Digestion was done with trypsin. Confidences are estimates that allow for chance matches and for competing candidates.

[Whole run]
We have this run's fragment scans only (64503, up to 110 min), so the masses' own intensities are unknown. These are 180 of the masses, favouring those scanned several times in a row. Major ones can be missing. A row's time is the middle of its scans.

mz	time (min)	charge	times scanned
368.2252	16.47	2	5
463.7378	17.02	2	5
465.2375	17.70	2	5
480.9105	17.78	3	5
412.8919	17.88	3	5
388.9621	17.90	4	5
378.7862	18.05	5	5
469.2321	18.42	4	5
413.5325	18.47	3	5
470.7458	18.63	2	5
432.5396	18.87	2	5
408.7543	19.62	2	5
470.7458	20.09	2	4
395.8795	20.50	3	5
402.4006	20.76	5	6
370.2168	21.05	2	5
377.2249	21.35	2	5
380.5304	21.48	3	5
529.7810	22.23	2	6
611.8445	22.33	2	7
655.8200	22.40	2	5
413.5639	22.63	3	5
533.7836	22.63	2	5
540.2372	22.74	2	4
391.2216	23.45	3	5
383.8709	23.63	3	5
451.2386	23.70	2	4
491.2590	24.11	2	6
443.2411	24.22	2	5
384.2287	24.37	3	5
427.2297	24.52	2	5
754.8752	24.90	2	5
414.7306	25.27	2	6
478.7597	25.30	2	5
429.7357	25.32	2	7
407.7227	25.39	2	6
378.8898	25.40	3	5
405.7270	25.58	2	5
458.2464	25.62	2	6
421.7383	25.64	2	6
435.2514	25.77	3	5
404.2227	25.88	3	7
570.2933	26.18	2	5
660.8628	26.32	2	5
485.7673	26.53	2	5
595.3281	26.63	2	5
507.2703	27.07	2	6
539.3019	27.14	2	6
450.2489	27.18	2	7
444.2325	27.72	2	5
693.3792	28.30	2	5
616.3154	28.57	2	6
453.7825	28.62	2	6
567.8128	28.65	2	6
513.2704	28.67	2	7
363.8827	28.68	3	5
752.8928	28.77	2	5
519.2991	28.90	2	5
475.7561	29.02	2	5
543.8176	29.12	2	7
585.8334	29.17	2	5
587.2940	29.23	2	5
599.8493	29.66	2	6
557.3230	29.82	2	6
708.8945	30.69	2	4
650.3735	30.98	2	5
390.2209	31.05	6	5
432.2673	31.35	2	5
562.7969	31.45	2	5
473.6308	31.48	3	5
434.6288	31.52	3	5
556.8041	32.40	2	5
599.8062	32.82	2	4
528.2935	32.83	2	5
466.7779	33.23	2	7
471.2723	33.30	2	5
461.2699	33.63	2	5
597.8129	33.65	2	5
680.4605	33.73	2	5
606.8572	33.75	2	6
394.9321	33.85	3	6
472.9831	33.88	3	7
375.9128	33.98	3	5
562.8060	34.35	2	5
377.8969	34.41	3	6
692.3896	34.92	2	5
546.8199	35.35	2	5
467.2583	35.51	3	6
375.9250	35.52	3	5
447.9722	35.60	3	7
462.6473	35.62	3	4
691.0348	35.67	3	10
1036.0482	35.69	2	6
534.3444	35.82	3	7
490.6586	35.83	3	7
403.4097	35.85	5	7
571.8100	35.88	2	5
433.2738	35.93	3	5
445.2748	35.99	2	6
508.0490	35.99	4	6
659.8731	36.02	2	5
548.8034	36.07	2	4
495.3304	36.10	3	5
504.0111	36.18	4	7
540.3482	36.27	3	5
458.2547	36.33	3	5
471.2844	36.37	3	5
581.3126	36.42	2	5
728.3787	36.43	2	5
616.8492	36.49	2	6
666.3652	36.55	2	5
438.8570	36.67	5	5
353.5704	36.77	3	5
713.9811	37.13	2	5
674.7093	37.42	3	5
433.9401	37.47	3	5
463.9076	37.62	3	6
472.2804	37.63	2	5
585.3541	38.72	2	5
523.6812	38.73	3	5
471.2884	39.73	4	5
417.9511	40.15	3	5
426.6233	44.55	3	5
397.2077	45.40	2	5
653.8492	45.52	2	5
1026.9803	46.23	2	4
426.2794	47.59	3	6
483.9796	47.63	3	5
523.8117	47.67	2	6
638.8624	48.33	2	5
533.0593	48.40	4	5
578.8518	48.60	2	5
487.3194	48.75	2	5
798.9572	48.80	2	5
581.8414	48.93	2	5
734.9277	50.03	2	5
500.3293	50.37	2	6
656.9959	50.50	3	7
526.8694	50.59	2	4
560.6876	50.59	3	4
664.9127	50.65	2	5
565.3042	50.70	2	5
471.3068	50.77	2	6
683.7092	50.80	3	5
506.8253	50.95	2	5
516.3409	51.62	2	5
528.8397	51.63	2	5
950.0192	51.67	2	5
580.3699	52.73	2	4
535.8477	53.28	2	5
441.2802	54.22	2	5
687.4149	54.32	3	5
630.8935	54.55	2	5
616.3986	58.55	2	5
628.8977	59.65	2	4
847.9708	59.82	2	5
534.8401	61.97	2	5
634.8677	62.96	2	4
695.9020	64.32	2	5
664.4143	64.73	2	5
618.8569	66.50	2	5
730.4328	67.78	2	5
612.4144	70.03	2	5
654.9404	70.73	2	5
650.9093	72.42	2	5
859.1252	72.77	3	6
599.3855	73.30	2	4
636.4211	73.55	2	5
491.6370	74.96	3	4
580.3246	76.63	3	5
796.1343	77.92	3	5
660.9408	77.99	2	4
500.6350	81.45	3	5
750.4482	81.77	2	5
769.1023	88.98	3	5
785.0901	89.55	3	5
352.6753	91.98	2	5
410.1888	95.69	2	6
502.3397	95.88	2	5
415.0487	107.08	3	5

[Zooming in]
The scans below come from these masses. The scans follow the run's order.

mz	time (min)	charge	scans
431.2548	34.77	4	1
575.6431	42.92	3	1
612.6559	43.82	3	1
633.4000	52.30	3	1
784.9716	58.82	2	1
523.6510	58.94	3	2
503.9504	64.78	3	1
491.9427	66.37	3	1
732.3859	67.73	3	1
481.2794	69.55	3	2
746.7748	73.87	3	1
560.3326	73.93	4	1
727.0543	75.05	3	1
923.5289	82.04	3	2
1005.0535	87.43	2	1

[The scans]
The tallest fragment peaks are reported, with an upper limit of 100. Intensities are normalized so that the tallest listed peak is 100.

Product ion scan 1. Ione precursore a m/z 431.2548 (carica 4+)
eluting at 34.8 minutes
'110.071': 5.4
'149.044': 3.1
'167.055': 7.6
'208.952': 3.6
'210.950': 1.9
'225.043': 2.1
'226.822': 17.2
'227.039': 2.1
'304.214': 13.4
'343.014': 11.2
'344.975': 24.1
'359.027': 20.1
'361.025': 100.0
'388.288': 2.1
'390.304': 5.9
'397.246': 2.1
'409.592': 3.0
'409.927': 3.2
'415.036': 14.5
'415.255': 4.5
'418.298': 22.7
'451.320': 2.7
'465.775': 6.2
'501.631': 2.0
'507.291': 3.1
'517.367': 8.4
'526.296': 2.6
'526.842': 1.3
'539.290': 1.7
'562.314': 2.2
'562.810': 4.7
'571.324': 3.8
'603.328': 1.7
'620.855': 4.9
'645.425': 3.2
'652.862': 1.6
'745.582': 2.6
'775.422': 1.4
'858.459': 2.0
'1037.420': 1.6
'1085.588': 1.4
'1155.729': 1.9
Leading candidate: (tmtpro)-IVQM(ox)HAN(deam)K(tmtpro)R
How sure: 0.98
Other contenders: none in contention
Annotation: b(1) (418.298) | y(2)^2 (304.214) | b(2) (517.367) | y(5)^2 (465.775) | a(1) (390.304) | immonium H (110.071) | y(8)-64^2 (620.855) | prec-64^4 (415.255) | y(7)-64^2 (571.324) | b(3) (645.425) | y(6)-64^2 (507.291) | y(4)^2 (397.246) | y(7)^2 (603.328) | y(6)^2 (539.290) | y(8)^2 (652.862)

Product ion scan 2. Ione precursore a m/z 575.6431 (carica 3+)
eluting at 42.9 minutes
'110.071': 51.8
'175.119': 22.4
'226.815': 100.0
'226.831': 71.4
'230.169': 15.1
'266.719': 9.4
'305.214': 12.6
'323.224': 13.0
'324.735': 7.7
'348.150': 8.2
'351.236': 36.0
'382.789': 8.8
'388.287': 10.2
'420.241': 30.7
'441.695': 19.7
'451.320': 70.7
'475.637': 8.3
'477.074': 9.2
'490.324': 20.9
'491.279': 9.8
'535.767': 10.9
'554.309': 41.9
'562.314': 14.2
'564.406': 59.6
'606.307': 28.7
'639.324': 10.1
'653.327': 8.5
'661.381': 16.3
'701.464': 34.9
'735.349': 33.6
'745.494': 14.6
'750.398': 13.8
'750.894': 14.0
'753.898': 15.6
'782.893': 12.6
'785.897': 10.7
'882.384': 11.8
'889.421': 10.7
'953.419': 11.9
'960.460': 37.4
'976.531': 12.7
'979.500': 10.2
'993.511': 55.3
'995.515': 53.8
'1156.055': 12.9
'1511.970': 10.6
Leading candidate: (tmtpro)-N(deam)ADEM(ox)AAHLK(tmtpro)
How sure: 0.99
Other contenders: none in contention
Annotation: y(1) (451.320) | y(2) (564.406) | immonium H (110.071) | prec-64^3 (554.309) | b(7)-64 (960.460) | y(3)^2 (351.236) | y(3) (701.464) | b(4) (735.349) | b(1) (420.241) | b(3) (606.307) | cleaved tag (305.214) | b(6) (953.419) | b(5) (882.384) | b(6)-64 (889.421) | b(2) (491.279)

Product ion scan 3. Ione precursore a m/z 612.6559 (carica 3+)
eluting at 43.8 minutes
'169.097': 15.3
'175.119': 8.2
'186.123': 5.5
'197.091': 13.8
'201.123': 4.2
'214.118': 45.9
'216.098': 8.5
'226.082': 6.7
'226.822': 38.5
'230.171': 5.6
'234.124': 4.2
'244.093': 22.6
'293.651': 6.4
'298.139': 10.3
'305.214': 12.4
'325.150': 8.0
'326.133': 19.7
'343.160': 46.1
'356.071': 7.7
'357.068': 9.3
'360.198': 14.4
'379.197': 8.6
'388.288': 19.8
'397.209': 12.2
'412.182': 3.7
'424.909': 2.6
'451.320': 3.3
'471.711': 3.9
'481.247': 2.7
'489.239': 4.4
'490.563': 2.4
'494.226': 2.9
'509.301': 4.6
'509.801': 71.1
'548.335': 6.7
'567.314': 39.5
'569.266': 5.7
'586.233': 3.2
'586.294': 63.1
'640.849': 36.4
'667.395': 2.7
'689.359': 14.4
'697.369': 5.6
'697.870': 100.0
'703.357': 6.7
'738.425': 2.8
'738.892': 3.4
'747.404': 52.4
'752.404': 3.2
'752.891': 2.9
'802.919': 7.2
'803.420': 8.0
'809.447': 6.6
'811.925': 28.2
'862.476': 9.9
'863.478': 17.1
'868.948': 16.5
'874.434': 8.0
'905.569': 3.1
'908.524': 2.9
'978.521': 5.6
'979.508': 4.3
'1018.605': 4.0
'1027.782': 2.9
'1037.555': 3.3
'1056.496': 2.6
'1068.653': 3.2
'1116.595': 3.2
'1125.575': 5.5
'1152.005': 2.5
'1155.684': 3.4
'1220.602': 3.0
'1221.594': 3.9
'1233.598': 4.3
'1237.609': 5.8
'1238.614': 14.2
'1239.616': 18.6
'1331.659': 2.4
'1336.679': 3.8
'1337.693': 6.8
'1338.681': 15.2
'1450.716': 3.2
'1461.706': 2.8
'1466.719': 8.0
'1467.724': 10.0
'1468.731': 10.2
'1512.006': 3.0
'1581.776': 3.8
Leading candidate: VNEVNFDK(tmtpro)PENAR
How sure: 0.99
Other contenders: none in contention
Annotation: y(9)^2 (697.870) | y(6)^2 (509.801) | y(5) (586.294) | y(10)^2 (747.404) | b(3) (343.160) | b(2) (214.118) | y(7)^2 (567.314) | y(8)^2 (640.849) | y(11)^2 (811.925) | internal NE (244.093) | b(3)-17 (326.133) | y(12)^2 (868.948) | y(3) (360.198) | y(9)-17^2 (689.359) | b(2)-17 (197.091) | cleaved tag (305.214) | internal NE-28 (216.098) | y(1) (175.119) | y(11)-17^2 (803.420) | b(3)-18 (325.150) | y(11)-18^2 (802.919) | internal DK(tmtpro) (548.335) | internal NE-18 (226.082) | internal NFDK(tmtpro) (809.447) | y(5)^2 (293.651) | y(5)-17 (569.266) | a(2) (186.123) | y(4) (489.239) | y(6) (1018.605) | internal PENA (412.182) | b(10)^2 (738.892) | y(7)-17 (1116.595)

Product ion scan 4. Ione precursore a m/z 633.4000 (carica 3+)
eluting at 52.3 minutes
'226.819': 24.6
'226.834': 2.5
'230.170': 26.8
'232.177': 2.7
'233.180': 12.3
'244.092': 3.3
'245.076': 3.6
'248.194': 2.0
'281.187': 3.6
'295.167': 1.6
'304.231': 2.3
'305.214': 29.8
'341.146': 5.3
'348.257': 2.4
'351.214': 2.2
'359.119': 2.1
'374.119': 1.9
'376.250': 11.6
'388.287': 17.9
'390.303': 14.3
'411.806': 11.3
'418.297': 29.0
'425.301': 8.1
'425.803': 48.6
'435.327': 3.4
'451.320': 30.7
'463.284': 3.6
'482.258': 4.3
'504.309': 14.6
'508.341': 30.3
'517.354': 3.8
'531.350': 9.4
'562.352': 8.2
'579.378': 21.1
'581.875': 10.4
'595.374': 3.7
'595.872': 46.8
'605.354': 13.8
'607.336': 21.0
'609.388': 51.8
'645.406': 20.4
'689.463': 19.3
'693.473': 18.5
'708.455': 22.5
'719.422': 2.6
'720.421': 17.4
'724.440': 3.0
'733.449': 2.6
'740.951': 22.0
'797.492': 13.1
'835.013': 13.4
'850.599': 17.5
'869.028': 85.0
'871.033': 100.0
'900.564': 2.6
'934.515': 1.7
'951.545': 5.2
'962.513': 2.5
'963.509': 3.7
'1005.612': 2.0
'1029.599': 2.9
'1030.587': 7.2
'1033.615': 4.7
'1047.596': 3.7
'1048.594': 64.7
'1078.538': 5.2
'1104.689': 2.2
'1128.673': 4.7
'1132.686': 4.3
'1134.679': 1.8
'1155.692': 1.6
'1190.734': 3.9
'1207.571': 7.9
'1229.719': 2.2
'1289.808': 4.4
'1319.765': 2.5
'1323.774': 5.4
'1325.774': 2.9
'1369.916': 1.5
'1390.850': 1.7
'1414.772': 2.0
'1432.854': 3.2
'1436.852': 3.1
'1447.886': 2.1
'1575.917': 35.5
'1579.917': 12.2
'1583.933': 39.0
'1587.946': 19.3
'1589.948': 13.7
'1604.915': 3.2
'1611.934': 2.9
Leading candidate: (tmtpro)-LK(tmtpro)PNEVTGK(tmtpro)
How sure: 0.99
Other contenders: none in contention
Annotation: y(7) (1048.594) | y(3) (609.388) | b(2)^2 (425.803) | b(5)^2 (595.872) | y(1) (451.320) | y(2) (508.341) | cleaved tag (305.214) | b(1) (418.297) | y(4) (708.455) | y(8)^2 (740.951) | b(6)^2 (645.406) | b(2) (850.599) | a(1) (390.303) | b(4)^2 (531.350) | y(7)-18 (1030.587) | internal PNE (341.146) | y(6) (951.545) | b(6) (1289.808) | b(5) (1190.734) | b(8)^2 (724.440) | b(8) (1447.886) | b(7) (1390.850) | y(6)-17 (934.515)
Probably co-isolated: (tmtpro)-ASSGLNEDEIQK(tmtpro) (3+, m/z 633.68): b(2) (463.284) | y(2) (579.378) | b(4) (607.336) | b(5) (720.421) | b(7) (963.509) | b(8) (1078.538) | b(9) (1207.571)

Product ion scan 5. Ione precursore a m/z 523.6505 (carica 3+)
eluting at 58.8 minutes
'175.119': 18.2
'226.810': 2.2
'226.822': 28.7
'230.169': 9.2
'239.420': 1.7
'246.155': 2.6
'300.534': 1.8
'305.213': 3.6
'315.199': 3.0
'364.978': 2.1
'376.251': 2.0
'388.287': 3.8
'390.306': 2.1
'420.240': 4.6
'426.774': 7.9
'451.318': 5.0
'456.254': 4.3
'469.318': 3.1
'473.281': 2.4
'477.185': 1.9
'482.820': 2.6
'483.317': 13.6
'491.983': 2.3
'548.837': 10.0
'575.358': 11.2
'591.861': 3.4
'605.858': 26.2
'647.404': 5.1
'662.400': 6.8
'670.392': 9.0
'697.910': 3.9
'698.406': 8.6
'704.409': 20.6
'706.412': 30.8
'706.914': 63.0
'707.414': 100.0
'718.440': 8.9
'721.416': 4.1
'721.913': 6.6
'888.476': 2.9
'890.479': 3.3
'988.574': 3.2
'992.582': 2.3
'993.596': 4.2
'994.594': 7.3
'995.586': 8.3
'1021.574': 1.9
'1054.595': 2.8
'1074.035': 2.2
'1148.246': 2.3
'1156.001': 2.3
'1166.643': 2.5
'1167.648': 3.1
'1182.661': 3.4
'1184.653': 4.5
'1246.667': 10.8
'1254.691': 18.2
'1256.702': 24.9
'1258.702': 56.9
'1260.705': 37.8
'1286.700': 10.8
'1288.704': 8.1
Leading candidate: (tmtpro)-DK(tmtpro)LMNLAR
How sure: 0.99
Other contenders: none in contention
Annotation: b(5)^2 (605.858) | y(1) (175.119) | b(3)^2 (483.317) | y(7)^2 (575.358) | b(4)^2 (548.837) | b(2)^2 (426.774) | b(6)^2 (662.400) | b(1) (420.240) | y(4)-17 (456.254) | b(7)^2 (697.910) | cleaved tag (305.213) | y(2) (246.155) | y(4) (473.281)

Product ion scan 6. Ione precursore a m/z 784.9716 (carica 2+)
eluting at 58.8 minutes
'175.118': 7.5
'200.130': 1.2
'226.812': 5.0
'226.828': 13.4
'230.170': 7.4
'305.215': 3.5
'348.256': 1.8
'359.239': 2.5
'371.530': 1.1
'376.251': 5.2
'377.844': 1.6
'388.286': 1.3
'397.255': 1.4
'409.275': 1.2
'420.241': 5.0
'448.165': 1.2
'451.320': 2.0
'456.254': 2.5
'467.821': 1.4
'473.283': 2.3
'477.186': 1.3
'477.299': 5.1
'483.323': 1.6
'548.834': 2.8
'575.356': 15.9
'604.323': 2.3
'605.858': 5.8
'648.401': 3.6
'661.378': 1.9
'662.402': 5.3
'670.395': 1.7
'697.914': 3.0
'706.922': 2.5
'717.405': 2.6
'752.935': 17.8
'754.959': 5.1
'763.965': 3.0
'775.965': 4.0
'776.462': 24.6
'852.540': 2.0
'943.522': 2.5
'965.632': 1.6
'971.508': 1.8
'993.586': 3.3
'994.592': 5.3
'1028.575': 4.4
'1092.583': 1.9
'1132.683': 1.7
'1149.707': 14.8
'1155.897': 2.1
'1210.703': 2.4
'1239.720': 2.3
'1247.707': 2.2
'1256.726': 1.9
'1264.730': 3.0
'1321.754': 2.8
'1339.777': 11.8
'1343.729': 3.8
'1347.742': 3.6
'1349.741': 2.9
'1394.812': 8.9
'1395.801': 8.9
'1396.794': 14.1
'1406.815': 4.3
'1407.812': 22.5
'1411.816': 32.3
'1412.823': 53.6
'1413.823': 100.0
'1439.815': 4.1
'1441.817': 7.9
The same neutral mass as scan 5, in a different charge state and at about the same time. Shared peaks include that scan's b(1), b(4)^2, b(5)^2, b(6)^2, b(7)^2, y(1), y(4) and y(7)^2.
Leading candidate: (tmtpro)-DK(tmtpro)LMNLAR
How sure: 0.99
Other contenders: none in contention
Annotation: prec-17^2 (776.462) | y(7)^2 (575.356) | y(7) (1149.707) | b(7) (1394.812) | y(1) (175.118) | b(5)^2 (605.858) | b(6)^2 (662.402) | b(1) (420.241) | prec-18^2 (775.965) | cleaved tag (305.215) | b(7)^2 (697.914) | b(4)^2 (548.834) | y(6) (717.405) | y(4)-17 (456.254) | y(3) (359.239) | b(5) (1210.703) | y(5) (604.323) | y(4) (473.283) | b(2) (852.540) | y(7)-17 (1132.683) | b(3) (965.632)

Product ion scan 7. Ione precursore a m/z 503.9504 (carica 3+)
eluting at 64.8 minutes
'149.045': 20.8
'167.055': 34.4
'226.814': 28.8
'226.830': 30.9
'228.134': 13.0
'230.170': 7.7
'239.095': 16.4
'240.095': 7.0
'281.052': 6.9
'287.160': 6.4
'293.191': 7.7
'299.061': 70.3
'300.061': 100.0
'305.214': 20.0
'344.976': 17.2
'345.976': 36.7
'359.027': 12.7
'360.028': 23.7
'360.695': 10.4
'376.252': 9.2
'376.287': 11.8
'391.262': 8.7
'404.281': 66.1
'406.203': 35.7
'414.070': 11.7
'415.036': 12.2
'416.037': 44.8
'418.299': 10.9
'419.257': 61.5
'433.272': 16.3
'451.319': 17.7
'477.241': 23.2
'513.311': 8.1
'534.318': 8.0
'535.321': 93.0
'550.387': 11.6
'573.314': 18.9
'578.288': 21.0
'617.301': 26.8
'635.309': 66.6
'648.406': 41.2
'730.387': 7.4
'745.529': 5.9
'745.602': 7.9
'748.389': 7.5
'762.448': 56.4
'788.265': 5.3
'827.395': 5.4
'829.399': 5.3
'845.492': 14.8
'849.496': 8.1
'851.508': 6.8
Leading candidate: (tmtpro)-VMINLGTAGSSR
How sure: 0.99
Other contenders: none in contention
Annotation: b(2) (535.321) | y(7) (635.309) | b(1) (404.281) | b(4) (762.448) | b(3) (648.406) | y(4) (406.203) | y(7)-18 (617.301) | y(5) (477.241) | y(6) (578.288) | cleaved tag (305.214) | a(1) (376.287) | y(8) (748.389) | y(8)-18 (730.387)

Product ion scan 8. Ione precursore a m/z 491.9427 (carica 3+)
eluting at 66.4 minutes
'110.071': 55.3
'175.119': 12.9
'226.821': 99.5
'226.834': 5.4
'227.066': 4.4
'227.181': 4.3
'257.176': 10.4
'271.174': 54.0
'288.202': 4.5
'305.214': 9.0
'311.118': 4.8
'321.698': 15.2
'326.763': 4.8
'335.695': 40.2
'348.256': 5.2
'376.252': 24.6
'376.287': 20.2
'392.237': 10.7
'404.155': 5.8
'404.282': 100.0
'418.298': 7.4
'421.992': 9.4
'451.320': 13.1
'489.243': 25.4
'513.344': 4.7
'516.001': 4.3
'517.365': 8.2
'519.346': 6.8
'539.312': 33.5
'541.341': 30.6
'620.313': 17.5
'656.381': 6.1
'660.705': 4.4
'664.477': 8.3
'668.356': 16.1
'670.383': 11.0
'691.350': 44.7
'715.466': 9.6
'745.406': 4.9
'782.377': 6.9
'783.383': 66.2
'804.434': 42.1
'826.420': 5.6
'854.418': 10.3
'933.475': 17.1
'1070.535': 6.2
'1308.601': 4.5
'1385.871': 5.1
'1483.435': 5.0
Leading candidate: (tmtpro)-VHELANW(diox)LR
How sure: 0.90
Other contenders: none in contention
Annotation: b(1) (404.282) | immonium H (110.071) | b(2)^2 (271.174) | y(5) (691.350) | y(6) (804.434) | b(3)^2 (335.695) | b(2) (541.341) | y(3)-17 (489.243) | a(1) (376.287) | y(4) (620.313) | y(7) (933.475) | y(1) (175.119) | b(3) (670.383) | b(4)^2 (392.237) | cleaved tag (305.214) | y(8) (1070.535) | internal ANW(diox) (404.155) | a(2) (513.344) | y(2) (288.202)

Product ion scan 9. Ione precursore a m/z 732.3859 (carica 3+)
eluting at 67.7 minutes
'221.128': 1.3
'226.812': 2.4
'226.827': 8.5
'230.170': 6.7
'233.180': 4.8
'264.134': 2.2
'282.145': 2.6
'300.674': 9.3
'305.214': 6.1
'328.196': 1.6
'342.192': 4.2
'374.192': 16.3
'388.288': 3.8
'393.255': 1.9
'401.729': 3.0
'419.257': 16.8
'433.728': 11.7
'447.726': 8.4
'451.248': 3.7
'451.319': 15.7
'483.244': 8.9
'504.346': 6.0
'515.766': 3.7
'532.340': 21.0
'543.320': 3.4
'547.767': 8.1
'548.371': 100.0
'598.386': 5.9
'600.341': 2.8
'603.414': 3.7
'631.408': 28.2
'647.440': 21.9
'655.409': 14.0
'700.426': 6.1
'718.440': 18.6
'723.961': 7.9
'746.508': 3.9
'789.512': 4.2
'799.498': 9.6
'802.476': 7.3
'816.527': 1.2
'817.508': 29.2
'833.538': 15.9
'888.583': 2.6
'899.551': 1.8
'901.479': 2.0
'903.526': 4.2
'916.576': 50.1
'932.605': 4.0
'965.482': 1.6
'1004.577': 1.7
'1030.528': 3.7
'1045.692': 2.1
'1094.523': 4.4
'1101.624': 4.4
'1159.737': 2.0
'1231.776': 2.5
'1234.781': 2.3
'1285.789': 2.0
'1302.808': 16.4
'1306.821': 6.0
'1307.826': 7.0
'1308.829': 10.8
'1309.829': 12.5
Leading candidate: (tmtpro)-THGM(ox)FAEPTTFGFK(tmtpro)
How sure: 0.99
Other contenders: none in contention
Annotation: b(4)^2 (374.192) | y(1) (451.319) | y(3) (655.409) | b(3)^2 (300.674) | b(6)^2 (483.244) | b(5)^2 (447.726) | b(7)^2 (547.767) | y(4) (802.476) | cleaved tag (305.214) | y(2) (598.386) | b(7) (1094.523) | y(7) (1101.624) | y(5) (903.526) | b(7)-64 (1030.528) | b(2) (543.320) | b(3) (600.341) | b(6)-64 (901.479) | y(6) (1004.577) | b(6) (965.482)
Probably co-isolated: (tmtpro)-NLVSVVPK(tmtpro) (2+, m/z 732.47): b(2) (532.340) | y(2) (548.371) | b(3) (631.408) | y(3) (647.440) | b(4) (718.440) | y(4) (746.508) | b(5) (817.508) | y(5) (833.538) | b(6) (916.576) | y(6) (932.605) | y(7) (1045.692)

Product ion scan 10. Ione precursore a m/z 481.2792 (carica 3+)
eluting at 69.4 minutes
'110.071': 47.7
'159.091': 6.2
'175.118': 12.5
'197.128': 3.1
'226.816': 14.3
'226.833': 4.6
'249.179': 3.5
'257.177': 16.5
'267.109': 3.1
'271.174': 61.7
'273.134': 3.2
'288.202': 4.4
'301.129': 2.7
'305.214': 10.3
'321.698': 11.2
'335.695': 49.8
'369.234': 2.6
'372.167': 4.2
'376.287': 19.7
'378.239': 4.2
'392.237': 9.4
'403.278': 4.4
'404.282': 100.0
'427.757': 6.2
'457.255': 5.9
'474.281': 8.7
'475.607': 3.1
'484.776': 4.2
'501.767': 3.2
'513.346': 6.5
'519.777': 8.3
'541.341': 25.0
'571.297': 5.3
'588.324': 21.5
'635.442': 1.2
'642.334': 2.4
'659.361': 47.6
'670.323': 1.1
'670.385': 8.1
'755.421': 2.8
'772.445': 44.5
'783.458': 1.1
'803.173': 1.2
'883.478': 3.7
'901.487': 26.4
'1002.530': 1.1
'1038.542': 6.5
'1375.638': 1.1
Relative to scan 8, this peptide measures about 31.99 Da lighter. Recurring here: that scan's b(1), b(2), b(2)^2, b(3), b(3)^2, b(4)^2, y(1) and y(2). Moved by the same mass: that scan's y(4) to 588.324, y(5) to 659.361, y(6) to 772.445, y(7) to 901.487, y(8) to 1038.542.
Leading candidate: (tmtpro)-VHELANWLR
How sure: 0.99
Other contenders: none in contention
Annotation: b(1) (404.282) | b(2)^2 (271.174) | b(3)^2 (335.695) | immonium H (110.071) | y(5) (659.361) | y(6) (772.445) | y(7) (901.487) | b(2) (541.341) | y(4) (588.324) | a(1) (376.287) | y(1) (175.118) | cleaved tag (305.214) | b(4)^2 (392.237) | y(3) (474.281) | y(8)^2 (519.777) | b(3) (670.385) | y(8) (1038.542) | a(2) (513.346) | immonium W (159.091) | b(5)^2 (427.757) | y(3)-17 (457.255) | y(4)-17 (571.297) | y(2) (288.202) | internal ANW (372.167) | b(6)^2 (484.776) | y(7)-18 (883.478) | internal NW-28 (273.134) | prec-17^3 (475.607) | internal HE (267.109) | y(6)-17 (755.421) | internal NW (301.129) | y(5)-17 (642.334)

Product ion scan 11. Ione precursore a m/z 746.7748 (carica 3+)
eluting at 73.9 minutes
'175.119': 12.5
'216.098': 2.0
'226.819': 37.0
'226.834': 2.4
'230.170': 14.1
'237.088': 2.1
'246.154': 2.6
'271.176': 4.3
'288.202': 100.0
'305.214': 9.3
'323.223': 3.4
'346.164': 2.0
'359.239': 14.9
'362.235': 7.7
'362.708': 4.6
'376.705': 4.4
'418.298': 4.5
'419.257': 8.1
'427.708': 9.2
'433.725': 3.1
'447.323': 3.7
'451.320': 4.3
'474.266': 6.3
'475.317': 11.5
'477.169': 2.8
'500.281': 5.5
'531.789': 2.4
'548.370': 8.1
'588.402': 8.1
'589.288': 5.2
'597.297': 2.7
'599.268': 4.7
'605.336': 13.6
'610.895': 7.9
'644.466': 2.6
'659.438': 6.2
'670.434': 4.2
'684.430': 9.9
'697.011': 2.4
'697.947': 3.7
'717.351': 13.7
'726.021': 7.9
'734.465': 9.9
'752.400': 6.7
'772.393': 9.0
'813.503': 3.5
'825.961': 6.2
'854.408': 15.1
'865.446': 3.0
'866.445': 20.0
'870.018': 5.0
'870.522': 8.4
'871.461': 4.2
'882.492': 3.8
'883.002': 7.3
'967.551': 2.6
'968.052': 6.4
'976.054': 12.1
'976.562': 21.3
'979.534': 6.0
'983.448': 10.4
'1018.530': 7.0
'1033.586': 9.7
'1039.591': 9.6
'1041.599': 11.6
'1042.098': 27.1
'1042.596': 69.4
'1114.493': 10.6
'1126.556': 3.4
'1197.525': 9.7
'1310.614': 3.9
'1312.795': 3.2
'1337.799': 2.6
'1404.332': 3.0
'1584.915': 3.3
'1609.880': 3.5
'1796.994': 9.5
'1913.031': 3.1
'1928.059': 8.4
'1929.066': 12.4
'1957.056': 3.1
Leading candidate: (tmtpro)-GIIAEK(tmtpro)FVASNPDIR
How sure: 0.99
Other contenders: none in contention
Annotation: y(2) (288.202) | b(13)^2 iso1 (976.562) | y(1) (175.119) | b(13)^2 (976.054) | b(2) (475.317) | b(7)^2 (684.430) | cleaved tag (305.214) | y(7) (772.393) | b(11)^2 iso1 (870.522) | b(3) (588.402) | b(6)^2 (610.895) | b(1) (362.235) | y(13)^2 iso1 (883.002) | y(9) (1018.530) | y(12)^2 (825.961) | b(4) (659.438) | y(4) (500.281) | b(11)^2 (870.018) | y(2)-17 (271.176) | y(8) (871.461) | y(13)^2 (882.492) | a(2) (447.323) | y(5)-17 (597.297) | b(13)-17^2 (967.551)
Probably co-isolated: (tmtpro)-NWFNLM(ox)MEHQDDLAR (3+, m/z 747.36): y(2) (246.154) | y(3) (359.239) | y(4) (474.266) | y(5) (589.288) | b(2) (605.336) | y(6) (717.351) | b(3) (752.400) | y(7) (854.408) | b(4) (866.445) | b(5) (979.534) | y(8) (983.448) | y(9) (1114.493)

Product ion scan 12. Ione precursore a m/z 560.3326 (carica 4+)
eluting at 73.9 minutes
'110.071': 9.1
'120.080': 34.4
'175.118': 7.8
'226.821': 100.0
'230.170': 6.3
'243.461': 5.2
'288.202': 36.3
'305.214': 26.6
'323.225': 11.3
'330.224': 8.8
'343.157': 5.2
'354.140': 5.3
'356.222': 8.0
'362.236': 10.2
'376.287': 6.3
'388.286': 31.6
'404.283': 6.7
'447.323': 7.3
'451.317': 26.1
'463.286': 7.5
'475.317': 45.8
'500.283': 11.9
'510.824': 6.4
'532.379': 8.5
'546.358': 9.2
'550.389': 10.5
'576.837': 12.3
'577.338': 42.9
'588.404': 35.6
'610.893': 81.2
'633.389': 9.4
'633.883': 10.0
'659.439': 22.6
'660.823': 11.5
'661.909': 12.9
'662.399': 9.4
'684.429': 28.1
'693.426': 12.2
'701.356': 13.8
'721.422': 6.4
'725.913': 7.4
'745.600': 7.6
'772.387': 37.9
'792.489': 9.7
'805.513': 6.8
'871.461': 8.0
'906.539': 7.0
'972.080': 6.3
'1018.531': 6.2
Same neutral mass as scan 11, at another charge and at about the same time. Shared peaks include that scan's b(6)^2, b(7)^2, y(1), y(2), y(4), y(7), y(8) and y(9).
Leading candidate: (tmtpro)-GIIAEK(tmtpro)FVASNPDIR
How sure: 0.99
Other contenders: none in contention
Annotation: b(6)^2 (610.893) | b(2) (475.317) | y(7) (772.387) | y(2) (288.202) | b(3) (588.404) | immonium F (120.080) | b(7)^2 (684.429) | cleaved tag (305.214) | b(4) (659.439) | y(6) (701.356) | y(4) (500.283) | b(1) (362.236) | internal AEK(tmtpro) (633.389) | y(8) (871.461) | y(1) (175.118) | y(10)^2 (725.913) | a(2) (447.323) | y(9) (1018.531)

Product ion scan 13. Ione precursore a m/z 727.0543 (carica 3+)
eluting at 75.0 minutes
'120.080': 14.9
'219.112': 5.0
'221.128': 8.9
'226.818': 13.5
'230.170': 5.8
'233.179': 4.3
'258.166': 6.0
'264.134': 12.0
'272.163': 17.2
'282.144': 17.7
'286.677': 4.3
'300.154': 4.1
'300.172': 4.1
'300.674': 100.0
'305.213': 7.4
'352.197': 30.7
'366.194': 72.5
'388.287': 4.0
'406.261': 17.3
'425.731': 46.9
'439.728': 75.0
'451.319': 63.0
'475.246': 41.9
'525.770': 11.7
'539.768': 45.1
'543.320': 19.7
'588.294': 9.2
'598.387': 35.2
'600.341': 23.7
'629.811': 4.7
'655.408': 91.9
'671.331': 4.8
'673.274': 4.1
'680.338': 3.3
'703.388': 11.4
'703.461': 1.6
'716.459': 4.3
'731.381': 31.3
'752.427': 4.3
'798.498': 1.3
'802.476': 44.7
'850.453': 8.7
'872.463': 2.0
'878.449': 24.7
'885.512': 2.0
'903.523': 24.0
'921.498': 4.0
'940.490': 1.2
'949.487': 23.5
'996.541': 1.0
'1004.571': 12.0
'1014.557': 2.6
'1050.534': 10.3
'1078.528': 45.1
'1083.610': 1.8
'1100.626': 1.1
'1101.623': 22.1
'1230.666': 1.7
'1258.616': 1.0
Compared with scan 9, the neutral mass is about 15.99 Da lighter. The peaks in common include scan 9's b(3)^2, y(1), y(2), y(3), y(4), y(5), y(6) and y(7). Moved by the same mass, divided by the ion's charge: that scan's b(4)^2 to 366.194, b(5)^2 to 439.728, b(6) to 949.487, b(6)^2 to 475.246, b(7) to 1078.528.
Leading candidate: (tmtpro)-THGMFAEPTTFGFK(tmtpro)
How sure: 0.99
Other contenders: none in contention
Annotation: b(3)^2 (300.674) | y(3) (655.408) | b(5)^2 (439.728) | b(4)^2 (366.194) | y(1) (451.319) | b(7)^2 (539.768) | b(7) (1078.528) | y(4) (802.476) | b(6)^2 (475.246) | y(2) (598.387) | b(4) (731.381) | b(5) (878.449) | y(5) (903.523) | b(3) (600.341) | b(6) (949.487) | y(7) (1101.623) | b(2) (543.320) | internal PTT-18 (282.144) | b(1) (406.261) | b(2)^2 (272.163) | immonium F (120.080) | y(6) (1004.571) | a(4) (703.388) | a(7) (1050.534) | b(8)^2 (588.294) | a(5) (850.453) | cleaved tag (305.213) | internal FA (219.112) | b(9)-18^2 (629.811) | internal PTT (300.154) | b(10)-18^2 (680.338) | y(5)-18 (885.512) | y(7)-18 (1083.610) | y(8) (1230.666) | b(9)-18 (1258.616)

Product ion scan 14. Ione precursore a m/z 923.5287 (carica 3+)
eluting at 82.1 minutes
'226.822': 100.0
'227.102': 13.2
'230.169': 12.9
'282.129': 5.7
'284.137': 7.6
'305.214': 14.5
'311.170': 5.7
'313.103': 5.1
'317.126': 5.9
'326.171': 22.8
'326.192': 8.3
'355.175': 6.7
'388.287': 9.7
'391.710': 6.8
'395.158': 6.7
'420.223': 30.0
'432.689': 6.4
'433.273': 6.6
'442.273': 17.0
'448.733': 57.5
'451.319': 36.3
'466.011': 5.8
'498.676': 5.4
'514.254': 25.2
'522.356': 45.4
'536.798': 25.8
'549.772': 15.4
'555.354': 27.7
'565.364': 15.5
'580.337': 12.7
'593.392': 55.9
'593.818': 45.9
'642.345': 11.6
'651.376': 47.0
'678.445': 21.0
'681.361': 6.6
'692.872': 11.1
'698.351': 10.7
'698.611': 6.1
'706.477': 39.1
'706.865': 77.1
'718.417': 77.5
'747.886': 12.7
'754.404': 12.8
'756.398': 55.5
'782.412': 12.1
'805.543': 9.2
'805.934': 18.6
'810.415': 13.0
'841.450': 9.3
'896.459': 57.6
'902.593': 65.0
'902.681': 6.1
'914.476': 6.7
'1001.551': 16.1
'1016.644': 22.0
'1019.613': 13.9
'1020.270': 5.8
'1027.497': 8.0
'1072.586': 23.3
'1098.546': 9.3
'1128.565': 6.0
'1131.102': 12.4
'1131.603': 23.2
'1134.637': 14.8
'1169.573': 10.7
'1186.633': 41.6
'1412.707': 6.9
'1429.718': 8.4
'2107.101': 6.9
Leading candidate: (tmtpro)-HLYPWANPEVVAANPVIAAK(tmtpro)
How sure: 0.99
Other contenders: none in contention
Annotation: b(3) (718.417) | b(9)^2 (706.865) | y(6) (902.593) | y(3) (593.392) | b(10)^2 (756.398) | b(7)^2 (593.818) | y(2) (522.356) | b(7) (1186.633) | y(4) (706.477) | y(1) (451.319) | b(2) (555.354) | b(6)^2 (536.798) | b(6) (1072.586) | internal PEV (326.171) | y(7) (1016.644) | b(11)^2 (805.934) | b(1) (442.273) | b(5) (1001.551) | cleaved tag (305.214) | internal PE (227.102) | b(10)-17^2 (747.886) | b(8)^2 (642.345) | b(9)-17^2 (698.351) | b(12)^2 (841.450) | y(5) (805.543) | internal PW (284.137) | internal PWA (355.175) | internal NPV (311.170)

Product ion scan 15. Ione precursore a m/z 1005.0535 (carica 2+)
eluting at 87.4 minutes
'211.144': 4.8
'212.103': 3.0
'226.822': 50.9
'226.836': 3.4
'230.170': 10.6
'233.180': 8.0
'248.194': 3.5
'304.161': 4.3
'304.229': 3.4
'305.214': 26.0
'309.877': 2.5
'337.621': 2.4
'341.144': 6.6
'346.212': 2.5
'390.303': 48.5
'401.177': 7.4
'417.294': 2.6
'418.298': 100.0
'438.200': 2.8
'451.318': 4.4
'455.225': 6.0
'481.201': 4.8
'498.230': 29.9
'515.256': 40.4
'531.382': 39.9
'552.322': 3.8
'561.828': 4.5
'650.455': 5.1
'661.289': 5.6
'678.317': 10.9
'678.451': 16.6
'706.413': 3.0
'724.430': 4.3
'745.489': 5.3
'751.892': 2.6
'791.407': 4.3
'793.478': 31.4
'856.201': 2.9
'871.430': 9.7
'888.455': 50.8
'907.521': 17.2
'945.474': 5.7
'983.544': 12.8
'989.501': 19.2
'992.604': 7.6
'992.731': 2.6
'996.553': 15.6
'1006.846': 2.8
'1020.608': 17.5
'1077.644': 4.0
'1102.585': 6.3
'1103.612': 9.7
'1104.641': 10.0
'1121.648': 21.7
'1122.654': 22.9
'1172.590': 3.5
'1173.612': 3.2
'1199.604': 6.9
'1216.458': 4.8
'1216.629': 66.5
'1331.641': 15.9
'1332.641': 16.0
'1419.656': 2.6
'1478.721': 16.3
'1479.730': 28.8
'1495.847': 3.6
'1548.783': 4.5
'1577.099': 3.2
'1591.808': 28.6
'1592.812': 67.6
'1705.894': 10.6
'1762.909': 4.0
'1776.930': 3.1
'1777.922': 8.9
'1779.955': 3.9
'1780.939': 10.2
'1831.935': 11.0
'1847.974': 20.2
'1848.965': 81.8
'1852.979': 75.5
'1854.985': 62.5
Leading candidate: (tmtpro)-ILFDNLTPLYPNER
How sure: 0.99
Other contenders: none in contention
Annotation: b(1) (418.298) | y(10) (1216.629) | y(7) (888.455) | a(1) (390.303) | y(4) (515.256) | b(2) (531.382) | b(4) (793.478) | y(4)-17 (498.230) | y(12) iso1 (1479.730) | y(13) (1591.808) | cleaved tag (305.214) | b(7) iso1 (1122.654) | b(7) (1121.648) | y(8) (989.501) | b(6) (1020.608) | b(5) (907.521) | b(3) (678.451) | y(12) (1478.721) | y(11) iso1 (1332.641) | y(11) (1331.641) | y(5) (678.317) | y(7)-17 (871.430) | a(6) (992.604) | y(3)-17 (401.177) | y(10)-17 (1199.604) | internal PNE (341.144) | y(9) (1102.585) | y(5)-17 (661.289) | a(3) (650.455) | internal PL (211.144) | y(2) (304.161) | y(6) (791.407) | internal PN (212.103)

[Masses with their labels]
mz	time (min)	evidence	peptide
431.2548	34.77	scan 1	(tmtpro)-IVQM(ox)HAN(deam)K(tmtpro)R
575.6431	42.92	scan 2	(tmtpro)-N(deam)ADEM(ox)AAHLK(tmtpro)
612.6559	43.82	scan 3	VNEVNFDK(tmtpro)PENAR
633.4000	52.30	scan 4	(tmtpro)-LK(tmtpro)PNEVTGK(tmtpro)
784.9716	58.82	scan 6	(tmtpro)-DK(tmtpro)LMNLAR
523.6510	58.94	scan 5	(tmtpro)-DK(tmtpro)LMNLAR
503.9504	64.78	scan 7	(tmtpro)-VMINLGTAGSSR
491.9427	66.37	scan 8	(tmtpro)-VHELANW(diox)LR
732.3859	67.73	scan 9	(tmtpro)-THGM(ox)FAEPTTFGFK(tmtpro)
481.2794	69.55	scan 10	(tmtpro)-VHELANWLR
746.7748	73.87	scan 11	(tmtpro)-GIIAEK(tmtpro)FVASNPDIR
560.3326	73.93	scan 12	(tmtpro)-GIIAEK(tmtpro)FVASNPDIR
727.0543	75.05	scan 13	(tmtpro)-THGMFAEPTTFGFK(tmtpro)
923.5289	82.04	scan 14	(tmtpro)-HLYPWANPEVVAANPVIAAK(tmtpro)
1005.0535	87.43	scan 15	(tmtpro)-ILFDNLTPLYPNER